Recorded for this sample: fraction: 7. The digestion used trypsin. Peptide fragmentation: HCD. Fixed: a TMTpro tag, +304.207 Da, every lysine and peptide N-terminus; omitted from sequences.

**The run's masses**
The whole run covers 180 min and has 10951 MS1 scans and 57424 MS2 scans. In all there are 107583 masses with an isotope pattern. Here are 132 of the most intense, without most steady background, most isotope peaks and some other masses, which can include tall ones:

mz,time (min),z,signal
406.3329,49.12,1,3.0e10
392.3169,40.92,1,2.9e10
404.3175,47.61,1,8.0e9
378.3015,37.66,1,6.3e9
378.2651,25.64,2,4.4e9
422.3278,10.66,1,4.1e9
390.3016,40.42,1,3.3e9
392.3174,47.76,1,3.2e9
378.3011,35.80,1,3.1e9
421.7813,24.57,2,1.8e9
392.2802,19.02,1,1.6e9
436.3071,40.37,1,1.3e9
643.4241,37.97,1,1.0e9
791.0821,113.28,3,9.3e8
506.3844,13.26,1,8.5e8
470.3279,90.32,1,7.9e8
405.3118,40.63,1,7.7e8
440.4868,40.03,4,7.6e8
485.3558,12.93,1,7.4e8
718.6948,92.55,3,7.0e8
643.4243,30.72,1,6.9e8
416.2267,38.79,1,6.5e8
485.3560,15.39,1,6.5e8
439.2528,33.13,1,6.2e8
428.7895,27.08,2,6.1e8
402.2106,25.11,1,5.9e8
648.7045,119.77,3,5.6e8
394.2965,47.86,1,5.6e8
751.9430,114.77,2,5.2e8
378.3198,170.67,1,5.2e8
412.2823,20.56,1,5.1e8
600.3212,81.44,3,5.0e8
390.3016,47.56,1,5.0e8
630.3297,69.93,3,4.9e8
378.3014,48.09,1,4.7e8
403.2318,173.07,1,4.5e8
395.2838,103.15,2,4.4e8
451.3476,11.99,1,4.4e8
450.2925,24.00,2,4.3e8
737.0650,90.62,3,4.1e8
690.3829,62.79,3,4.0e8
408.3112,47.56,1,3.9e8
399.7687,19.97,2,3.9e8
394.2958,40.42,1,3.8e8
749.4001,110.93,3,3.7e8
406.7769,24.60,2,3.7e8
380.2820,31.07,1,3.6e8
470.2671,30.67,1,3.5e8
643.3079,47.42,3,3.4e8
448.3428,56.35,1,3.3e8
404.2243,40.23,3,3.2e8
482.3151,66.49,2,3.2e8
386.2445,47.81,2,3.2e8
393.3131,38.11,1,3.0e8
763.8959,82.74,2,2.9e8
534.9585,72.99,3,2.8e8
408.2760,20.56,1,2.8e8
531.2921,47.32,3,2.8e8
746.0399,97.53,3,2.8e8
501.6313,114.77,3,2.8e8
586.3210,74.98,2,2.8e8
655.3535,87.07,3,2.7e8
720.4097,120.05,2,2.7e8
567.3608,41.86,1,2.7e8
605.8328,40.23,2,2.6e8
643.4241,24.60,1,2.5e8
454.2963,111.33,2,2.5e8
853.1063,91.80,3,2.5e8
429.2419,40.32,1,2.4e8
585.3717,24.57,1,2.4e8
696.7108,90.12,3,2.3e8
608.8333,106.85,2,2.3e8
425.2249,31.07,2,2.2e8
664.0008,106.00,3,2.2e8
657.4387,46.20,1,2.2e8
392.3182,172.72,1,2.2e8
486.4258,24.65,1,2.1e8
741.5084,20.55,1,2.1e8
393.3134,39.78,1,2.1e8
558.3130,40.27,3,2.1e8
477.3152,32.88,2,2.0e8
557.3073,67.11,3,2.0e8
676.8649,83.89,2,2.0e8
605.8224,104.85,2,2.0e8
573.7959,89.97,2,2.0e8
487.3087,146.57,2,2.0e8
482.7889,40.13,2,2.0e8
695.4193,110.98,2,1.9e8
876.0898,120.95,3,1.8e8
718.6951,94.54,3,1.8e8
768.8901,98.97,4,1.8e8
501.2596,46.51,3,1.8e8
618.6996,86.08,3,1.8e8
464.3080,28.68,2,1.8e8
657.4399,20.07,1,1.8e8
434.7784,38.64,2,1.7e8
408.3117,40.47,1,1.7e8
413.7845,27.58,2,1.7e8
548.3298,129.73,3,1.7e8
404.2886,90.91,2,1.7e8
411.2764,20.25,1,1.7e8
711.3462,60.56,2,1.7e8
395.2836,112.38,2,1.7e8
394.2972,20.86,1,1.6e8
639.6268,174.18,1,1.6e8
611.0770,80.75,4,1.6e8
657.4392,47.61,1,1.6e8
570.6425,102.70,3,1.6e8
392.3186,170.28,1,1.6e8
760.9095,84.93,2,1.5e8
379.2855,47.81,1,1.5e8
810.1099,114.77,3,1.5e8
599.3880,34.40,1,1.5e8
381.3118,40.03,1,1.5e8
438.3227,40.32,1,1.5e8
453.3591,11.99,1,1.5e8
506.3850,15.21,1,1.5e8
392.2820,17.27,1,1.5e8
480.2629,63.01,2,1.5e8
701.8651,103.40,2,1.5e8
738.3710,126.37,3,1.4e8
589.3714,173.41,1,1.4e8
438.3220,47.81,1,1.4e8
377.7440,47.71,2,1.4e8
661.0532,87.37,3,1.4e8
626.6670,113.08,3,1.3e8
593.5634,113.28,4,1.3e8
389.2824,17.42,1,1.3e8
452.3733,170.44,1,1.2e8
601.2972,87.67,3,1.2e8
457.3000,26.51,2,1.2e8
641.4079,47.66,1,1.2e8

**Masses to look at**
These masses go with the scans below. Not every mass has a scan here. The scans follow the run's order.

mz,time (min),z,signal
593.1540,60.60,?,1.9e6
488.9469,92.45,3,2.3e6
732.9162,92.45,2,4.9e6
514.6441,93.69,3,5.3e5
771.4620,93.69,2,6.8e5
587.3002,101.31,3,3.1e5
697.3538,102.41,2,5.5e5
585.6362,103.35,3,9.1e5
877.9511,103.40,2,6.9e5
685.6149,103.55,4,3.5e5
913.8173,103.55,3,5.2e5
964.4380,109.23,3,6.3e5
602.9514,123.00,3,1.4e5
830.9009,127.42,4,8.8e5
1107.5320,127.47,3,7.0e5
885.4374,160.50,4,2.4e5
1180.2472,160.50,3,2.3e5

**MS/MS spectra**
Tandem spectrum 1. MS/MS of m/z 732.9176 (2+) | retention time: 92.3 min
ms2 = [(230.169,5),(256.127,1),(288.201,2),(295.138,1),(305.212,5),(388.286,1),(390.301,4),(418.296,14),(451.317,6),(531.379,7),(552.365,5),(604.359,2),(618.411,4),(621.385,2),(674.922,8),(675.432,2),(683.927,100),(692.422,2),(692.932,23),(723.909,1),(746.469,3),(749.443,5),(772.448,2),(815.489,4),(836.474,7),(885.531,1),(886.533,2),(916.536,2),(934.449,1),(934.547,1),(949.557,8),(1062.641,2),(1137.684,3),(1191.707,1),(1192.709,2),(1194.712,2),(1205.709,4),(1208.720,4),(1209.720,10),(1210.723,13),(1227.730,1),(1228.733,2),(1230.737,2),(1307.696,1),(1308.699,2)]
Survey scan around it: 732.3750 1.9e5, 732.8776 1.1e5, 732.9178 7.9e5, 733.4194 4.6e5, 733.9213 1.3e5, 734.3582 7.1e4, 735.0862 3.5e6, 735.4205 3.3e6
Sequences that fit:
#1 LLSGAS(ph)TK (prob. 98%)
Peak identities:
ion	m/z
precursor-H3PO4++	683.927
b1	418.296
y7-H3PO4	949.557
b2	531.379
y6-H3PO4	836.474
y1	451.317
cleaved tag	305.212
y2	552.365
y5-H3PO4	749.443
b3	618.411
a1	390.301
b6-H3PO4	815.489
b5	746.469
b4	675.432
b7-H3PO4	916.536
y4-H3PO4	692.422
y3-H3PO4	621.385
precursor-H2O++	723.909
y6	934.449

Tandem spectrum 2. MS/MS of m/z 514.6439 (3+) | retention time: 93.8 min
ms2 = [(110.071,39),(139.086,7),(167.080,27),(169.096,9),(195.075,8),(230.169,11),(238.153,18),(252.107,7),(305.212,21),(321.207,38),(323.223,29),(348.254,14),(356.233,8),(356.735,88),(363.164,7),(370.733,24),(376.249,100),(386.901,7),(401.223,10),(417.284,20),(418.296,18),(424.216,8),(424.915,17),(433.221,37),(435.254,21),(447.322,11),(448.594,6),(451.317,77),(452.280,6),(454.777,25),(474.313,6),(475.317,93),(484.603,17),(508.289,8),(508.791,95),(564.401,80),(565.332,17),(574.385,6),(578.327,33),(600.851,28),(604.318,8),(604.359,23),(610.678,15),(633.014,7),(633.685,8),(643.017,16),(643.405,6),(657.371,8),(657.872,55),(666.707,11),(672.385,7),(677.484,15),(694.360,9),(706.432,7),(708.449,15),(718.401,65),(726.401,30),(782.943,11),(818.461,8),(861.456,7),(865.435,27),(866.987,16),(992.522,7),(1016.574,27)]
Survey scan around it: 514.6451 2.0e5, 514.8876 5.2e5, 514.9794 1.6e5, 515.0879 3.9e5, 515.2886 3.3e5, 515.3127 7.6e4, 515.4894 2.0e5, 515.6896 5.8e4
Sequences that fit:
#1 LGENM(ox)ILK (prob. 99%)
Peak identities:
ion	m/z
b2	475.317
y2	564.401
y1	451.317
b4	718.401
b5	865.435
b3	604.359
cleaved tag	305.212
b1	418.296
y3	677.484
a2	447.322

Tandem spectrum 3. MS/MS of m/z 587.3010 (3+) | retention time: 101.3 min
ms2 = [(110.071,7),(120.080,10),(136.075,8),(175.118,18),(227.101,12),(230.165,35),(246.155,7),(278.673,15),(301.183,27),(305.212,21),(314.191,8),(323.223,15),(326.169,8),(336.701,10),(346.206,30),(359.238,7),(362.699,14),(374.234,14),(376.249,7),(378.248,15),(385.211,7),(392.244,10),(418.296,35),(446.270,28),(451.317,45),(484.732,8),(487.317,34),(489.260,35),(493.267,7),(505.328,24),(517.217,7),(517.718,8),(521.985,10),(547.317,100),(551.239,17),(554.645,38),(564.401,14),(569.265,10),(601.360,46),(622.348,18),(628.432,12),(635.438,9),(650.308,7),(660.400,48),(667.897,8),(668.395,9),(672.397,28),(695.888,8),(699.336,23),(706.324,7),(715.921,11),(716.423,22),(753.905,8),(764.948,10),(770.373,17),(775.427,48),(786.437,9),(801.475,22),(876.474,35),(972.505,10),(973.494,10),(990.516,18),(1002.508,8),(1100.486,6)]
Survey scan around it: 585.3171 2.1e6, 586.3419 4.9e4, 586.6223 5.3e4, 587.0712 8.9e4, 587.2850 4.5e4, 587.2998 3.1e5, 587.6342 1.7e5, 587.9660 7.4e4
Sequences that fit: no reliable match

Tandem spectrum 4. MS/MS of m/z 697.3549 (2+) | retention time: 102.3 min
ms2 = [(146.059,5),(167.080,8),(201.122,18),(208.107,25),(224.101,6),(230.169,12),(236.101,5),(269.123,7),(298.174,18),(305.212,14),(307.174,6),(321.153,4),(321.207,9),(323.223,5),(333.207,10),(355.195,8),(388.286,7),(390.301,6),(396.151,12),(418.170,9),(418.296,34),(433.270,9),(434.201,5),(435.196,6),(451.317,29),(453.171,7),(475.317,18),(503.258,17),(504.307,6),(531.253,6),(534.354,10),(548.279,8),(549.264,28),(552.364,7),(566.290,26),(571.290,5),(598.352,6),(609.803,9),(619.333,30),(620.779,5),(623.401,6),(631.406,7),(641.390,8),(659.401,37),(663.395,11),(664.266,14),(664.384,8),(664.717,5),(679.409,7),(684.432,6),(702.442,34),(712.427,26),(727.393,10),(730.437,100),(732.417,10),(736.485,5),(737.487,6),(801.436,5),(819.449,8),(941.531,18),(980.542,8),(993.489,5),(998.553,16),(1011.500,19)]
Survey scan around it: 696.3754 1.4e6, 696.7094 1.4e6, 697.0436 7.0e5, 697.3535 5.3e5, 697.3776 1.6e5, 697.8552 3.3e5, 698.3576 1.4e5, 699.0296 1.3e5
Sequences that fit:
#1 LGPSAPNGPS(ph)I (prob. 98%)
Peak identities:
ion	m/z
b5	730.437
b4	659.401
b1	418.296
a5	702.442
y6-H3PO4	566.290
b5-H2O	712.427
y3-H3PO4	298.174
b7	941.531
y2-H3PO4	201.122
b2	475.317
b8	998.553
cleaved tag	305.212
y6	664.266
y3	396.151
b4-H2O	641.390
b8-H2O	980.542
y4-H3PO4	355.195
y4	453.171
internal PNG	269.123
a4	631.406
a1	390.301

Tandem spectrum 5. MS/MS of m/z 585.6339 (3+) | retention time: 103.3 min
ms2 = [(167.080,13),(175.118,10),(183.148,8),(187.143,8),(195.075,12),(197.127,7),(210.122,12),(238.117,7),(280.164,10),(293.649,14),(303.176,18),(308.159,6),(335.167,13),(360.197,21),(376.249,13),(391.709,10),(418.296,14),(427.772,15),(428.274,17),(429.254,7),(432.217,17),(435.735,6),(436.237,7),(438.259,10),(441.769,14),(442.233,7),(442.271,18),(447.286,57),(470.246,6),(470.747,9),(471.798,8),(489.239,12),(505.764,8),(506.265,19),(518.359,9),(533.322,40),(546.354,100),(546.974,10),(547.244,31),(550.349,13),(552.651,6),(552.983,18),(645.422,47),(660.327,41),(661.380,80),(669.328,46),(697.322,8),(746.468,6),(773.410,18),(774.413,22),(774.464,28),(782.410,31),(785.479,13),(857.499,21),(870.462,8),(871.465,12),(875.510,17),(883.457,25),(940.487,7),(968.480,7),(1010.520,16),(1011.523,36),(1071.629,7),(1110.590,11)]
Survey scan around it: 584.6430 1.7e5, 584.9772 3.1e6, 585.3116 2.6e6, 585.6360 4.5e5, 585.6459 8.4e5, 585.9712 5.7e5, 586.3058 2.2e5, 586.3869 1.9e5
Sequences that fit:
#1 LDQLTIT(ph)PEAGGR (prob. 98%)
Peak identities:
ion	m/z
b3	661.380
y7-H3PO4	669.328
b2	533.322
y8-H3PO4	782.410
b4	774.464
y9-H3PO4	883.457
b5-H2O	857.499
y4	360.197
b5	875.510
b1	418.296
y6++	293.649
y7-H3PO4++	335.167
y5	489.239
y1	175.118
y8-H3PO4++	391.709
y9-H3PO4++	442.233
b7-H3PO4	1071.629
a4	746.468

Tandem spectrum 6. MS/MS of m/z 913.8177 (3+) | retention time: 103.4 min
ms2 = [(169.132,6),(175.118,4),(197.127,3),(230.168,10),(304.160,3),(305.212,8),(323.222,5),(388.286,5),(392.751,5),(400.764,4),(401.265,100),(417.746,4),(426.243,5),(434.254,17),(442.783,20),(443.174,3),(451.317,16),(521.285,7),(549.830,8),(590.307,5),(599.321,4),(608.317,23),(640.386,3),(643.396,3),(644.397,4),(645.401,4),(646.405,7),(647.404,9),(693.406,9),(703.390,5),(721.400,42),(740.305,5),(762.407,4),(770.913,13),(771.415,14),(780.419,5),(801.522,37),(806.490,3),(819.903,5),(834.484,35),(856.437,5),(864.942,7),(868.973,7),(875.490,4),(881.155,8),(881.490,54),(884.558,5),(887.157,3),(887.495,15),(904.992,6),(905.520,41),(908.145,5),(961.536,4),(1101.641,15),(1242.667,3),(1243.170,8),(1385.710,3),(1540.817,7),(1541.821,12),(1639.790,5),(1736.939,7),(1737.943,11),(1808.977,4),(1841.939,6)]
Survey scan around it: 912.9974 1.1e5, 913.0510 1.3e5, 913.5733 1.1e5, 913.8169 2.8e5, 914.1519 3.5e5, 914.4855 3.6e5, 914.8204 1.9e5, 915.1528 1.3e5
Sequences that fit:
#1 ESSIIAPVPTEDVDT(ph)PPRK (prob. 99%)
Peak identities:
ion	m/z
y4++	401.265
b4	721.400
b6	905.520
y4	801.522
b5	834.484
b3	608.317
y5-H3PO4++	442.783
b1	434.254
y1	451.317
b8	1101.641
y11-H3PO4++ M+1	771.415
y11-H3PO4++	770.913
y11-H3PO4 M+1	1541.821
y13-H3PO4 M+1	1737.943
a4	693.406
y7-H3PO4++	549.830
cleaved tag	305.212
precursor-H3PO4+++	881.155
y11-H3PO4	1540.817
y13-H3PO4	1736.939
y13-H3PO4++	868.973
b2	521.285
internal PV-CO	169.132
y5-H3PO4	884.558
y11++	819.903
b3-H2O	590.307
precursor-NH3+++	908.145
y4-NH3++	392.751
b4-H2O	703.390
internal PTED	443.174
a5	806.490
internal PV	197.127

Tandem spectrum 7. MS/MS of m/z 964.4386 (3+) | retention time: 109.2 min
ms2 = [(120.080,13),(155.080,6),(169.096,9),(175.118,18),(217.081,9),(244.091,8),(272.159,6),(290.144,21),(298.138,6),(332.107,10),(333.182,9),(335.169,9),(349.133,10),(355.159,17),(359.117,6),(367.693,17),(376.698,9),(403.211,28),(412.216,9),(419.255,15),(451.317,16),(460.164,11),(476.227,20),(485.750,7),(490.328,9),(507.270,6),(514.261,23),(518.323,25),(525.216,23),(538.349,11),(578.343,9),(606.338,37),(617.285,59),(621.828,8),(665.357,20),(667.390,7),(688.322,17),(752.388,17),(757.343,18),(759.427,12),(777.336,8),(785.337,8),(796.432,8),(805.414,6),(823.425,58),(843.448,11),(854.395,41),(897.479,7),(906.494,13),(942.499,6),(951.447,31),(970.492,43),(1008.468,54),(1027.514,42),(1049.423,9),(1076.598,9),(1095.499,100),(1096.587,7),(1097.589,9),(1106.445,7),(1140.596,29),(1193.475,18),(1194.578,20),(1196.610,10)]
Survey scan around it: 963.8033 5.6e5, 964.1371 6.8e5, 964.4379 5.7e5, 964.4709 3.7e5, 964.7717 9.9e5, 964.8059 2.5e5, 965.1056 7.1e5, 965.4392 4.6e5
Sequences that fit:
#1 NVM(ox)SAFGLTDDQVSGPPS(ph)APTEDR (prob. 99%)
Peak identities:
ion	m/z
y11-H3PO4	1095.499
y5	617.285
b5	823.425
y10-H3PO4	1008.468
b6	970.492
b7	1027.514
y8-H3PO4	854.395
y9-H3PO4	951.447
b8	1140.596
b2	518.323
y9++	525.216
y2	290.144
y9-H3PO4++	476.227
b3	665.357
y12-H3PO4	1194.578
y1	175.118
y11	1193.475
y7-H3PO4	757.343
b4	752.388
y6	688.322
b1	419.255
Imm-F	120.080
b6-CH4SO	906.494
b5-CH4SO	759.427
internal TDDQ	460.164
internal TDD	332.107
a2	490.328
y9	1049.423
b8-CH4SO	1076.598
internal TD	217.081
internal AP	169.096
internal DQ	244.091
y10	1106.445
b5-H2O	805.414
internal GP	155.080
internal DDQ	359.117
a6	942.499
internal GLT	272.159

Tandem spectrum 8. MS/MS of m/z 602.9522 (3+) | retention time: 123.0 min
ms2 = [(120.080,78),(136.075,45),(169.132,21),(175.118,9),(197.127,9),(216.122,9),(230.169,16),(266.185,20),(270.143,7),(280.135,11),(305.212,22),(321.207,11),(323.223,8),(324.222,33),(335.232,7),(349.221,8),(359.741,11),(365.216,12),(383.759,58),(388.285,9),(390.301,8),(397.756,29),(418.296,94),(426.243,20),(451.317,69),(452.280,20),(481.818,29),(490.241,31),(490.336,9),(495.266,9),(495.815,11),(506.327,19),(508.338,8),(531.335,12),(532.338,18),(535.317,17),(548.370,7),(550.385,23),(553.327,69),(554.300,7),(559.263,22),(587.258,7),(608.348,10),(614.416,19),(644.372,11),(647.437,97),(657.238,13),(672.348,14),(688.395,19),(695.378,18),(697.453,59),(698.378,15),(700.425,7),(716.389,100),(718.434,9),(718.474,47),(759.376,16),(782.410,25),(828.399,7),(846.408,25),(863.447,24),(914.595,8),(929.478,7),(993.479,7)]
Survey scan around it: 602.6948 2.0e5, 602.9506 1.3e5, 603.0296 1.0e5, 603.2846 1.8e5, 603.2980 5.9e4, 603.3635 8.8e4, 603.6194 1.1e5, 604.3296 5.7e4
Sequences that fit:
#1 FTYFSSLS(ph)PM(ox)AR (prob. 99%)
Peak identities:
ion	m/z
b3	716.389
Imm-F	120.080
b2	553.327
Imm-Y	136.075
y4	490.241
y8-H3PO4	846.408
y5-H3PO4	559.263
cleaved tag	305.212
y4-CH4SO	426.243
b1	452.280
a3	688.395
b2-H2O	535.317
y7-H3PO4	759.376
b3-H2O	698.378
y6-H3PO4	672.348
y5	657.238
y5-H3PO4++	280.135
y1	175.118
y9-H3PO4	993.479

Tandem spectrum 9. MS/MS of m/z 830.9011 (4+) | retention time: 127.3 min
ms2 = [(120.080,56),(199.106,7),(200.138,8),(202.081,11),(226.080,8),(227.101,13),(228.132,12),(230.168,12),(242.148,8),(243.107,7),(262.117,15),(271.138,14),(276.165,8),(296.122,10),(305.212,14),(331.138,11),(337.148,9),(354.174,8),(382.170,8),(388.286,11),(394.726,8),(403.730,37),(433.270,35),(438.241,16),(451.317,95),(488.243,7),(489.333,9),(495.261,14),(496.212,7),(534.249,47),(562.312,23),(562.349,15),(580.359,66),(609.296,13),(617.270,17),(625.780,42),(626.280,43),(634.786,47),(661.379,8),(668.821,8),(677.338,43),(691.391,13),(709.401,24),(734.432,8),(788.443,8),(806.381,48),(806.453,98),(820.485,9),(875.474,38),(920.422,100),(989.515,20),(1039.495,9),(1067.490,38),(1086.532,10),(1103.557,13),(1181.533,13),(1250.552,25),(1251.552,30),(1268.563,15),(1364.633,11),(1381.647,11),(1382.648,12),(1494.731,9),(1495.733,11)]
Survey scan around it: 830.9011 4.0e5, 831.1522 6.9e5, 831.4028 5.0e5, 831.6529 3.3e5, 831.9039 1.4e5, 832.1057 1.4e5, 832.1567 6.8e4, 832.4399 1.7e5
Sequences that fit:
#1 QEDENFNSLLQNGVNLNNS(ph)PEEK (prob. 99%)
Peak identities:
ion	m/z
b5	920.422
y4	806.453
y1	451.317
y2	580.359
Imm-F	120.080
b4	806.381
b3	677.338
b6	1067.490
y5-H3PO4	875.474
y4++	403.730
b1	433.270
b8-H2O M+1	1251.552
b8-H2O	1250.552
y3	709.401
b2	562.312
y6-H3PO4	989.515
y5-H3PO4++	438.241
b8	1268.563
y2-H2O	562.349
internal NF	262.117
y6-H3PO4++	495.261
cleaved tag	305.212
internal NGV	271.138
b7	1181.533
internal PE	227.101
y7-H3PO4	1103.557
y3-H2O	691.391
b9 M+1	1382.648
internal NL	228.132
internal NS	202.081
b10 M+1	1495.733
b9-NH3	1364.633
b9	1381.647
b10	1494.731
a6	1039.495
internal LQ	242.148
internal NL-CO	200.138
y4-H2O	788.443
y4-H2O++	394.726
internal QN	243.107
internal PE-CO	199.106

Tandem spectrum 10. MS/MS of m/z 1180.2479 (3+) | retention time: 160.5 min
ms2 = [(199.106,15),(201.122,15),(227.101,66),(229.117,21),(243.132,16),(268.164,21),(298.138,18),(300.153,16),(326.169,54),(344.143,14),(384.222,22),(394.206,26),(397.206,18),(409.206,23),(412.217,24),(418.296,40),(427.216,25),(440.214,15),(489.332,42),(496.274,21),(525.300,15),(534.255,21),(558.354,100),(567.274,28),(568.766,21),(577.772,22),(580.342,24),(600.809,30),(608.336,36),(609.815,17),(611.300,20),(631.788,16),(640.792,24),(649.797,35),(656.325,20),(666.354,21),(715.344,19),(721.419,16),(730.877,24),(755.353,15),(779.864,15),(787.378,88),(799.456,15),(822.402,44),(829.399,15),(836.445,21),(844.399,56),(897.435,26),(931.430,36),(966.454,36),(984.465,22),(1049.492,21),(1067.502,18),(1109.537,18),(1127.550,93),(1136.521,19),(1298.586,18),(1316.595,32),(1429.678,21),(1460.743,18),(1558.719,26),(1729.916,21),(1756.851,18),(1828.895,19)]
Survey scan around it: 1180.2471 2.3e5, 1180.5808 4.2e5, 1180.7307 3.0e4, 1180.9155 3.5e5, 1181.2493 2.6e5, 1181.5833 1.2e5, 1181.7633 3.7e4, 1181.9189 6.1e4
Sequences that fit:
#1 LAS(ph)PSGSTSSGLEVVAPEVTSAPVSGPGILDDSA (prob. 90%)
Peak identities:
ion	m/z
b3-H3PO4	558.354
y12	1127.550
y8	787.378
internal PE	227.101
y9	844.399
internal PEV	326.169
b5-H2O	822.402
b2	489.332
b1	418.296
b7-H2O	966.454
y10	931.430
b11	1316.595
b13	1558.719
b6	897.435
internal PEVT	427.216
b7	984.465
internal VAP	268.164
internal PGILD	496.274
b16-H3PO4	1729.916
internal EV	229.117
b12	1429.678
internal PGILDD	611.300
b3	656.325
y12-H2O	1109.537
b13-H3PO4	1460.743
internal VAPE	397.206
b11-H2O	1298.586
internal APE	298.138
b8-H2O	1067.502
b15	1756.851
internal GLE	300.153
internal LE	243.132
internal VT	201.122
internal PE-CO	199.106
b6-H3PO4	799.456
internal LDD	344.143

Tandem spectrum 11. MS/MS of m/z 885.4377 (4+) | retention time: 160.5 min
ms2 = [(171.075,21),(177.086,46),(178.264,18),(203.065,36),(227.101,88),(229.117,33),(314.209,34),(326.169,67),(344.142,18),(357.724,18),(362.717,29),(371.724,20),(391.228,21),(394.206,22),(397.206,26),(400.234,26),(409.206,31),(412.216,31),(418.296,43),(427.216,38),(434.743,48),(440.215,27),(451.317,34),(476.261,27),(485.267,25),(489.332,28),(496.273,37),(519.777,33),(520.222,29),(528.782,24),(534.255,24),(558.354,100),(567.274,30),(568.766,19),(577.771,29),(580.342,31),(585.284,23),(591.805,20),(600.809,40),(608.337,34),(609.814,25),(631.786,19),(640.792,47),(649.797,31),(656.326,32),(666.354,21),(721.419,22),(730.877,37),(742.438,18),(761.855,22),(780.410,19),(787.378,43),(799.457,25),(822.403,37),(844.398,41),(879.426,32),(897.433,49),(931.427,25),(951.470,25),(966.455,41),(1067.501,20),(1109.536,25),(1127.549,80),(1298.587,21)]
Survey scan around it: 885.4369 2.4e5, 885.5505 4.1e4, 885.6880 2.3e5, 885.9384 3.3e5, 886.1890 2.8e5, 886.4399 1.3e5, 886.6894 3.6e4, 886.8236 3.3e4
The same neutral mass as scan 10, at another charge and at about the same time. Recurring here: that scan's b1, b2, b3, b6, y8, y9, y10 and y12.
Sequences that fit:
#1 LAS(ph)PSGSTSSGLEVVAPEVTSAPVSGPGILDDSA (prob. 90%)
Peak identities:
ion	m/z
b3-H3PO4	558.354
y12	1127.549
internal PEV	326.169
b6	897.433
y2	177.086
b1	418.296
y8	787.378
b7-H2O	966.455
y9	844.398
internal PEVT	427.216
internal PGILD	496.273
b5-H2O	822.403
b6-H2O	879.426
b3	656.326
y5	520.222
b2	489.332
internal VAPE	397.206
y10	931.427
b6-H3PO4	799.457
y12-H2O	1109.536
internal PEVTSA	585.284
b11-H2O	1298.587
b8-H2O	1067.501
internal LDD	344.142
b5-H3PO4	742.438

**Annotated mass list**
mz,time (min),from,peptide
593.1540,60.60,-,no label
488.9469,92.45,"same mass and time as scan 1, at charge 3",LLSGAS(ph)TK
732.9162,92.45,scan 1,LLSGAS(ph)TK
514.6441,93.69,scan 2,LGENM(ox)ILK
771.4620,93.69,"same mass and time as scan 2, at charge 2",LGENM(ox)ILK
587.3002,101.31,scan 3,no label
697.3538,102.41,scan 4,LGPSAPNGPS(ph)I
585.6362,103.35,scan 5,LDQLTIT(ph)PEAGGR
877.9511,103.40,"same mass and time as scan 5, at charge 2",LDQLTIT(ph)PEAGGR
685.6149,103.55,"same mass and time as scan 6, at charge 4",ESSIIAPVPTEDVDT(ph)PPRK
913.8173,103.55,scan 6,ESSIIAPVPTEDVDT(ph)PPRK
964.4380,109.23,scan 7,NVM(ox)SAFGLTDDQVSGPPS(ph)APTEDR
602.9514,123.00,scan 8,FTYFSSLS(ph)PM(ox)AR
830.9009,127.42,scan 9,QEDENFNSLLQNGVNLNNS(ph)PEEK
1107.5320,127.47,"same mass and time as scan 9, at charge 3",QEDENFNSLLQNGVNLNNS(ph)PEEK
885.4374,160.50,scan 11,LAS(ph)PSGSTSSGLEVVAPEVTSAPVSGPGILDDSA
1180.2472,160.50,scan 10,LAS(ph)PSGSTSSGLEVVAPEVTSAPVSGPGILDDSA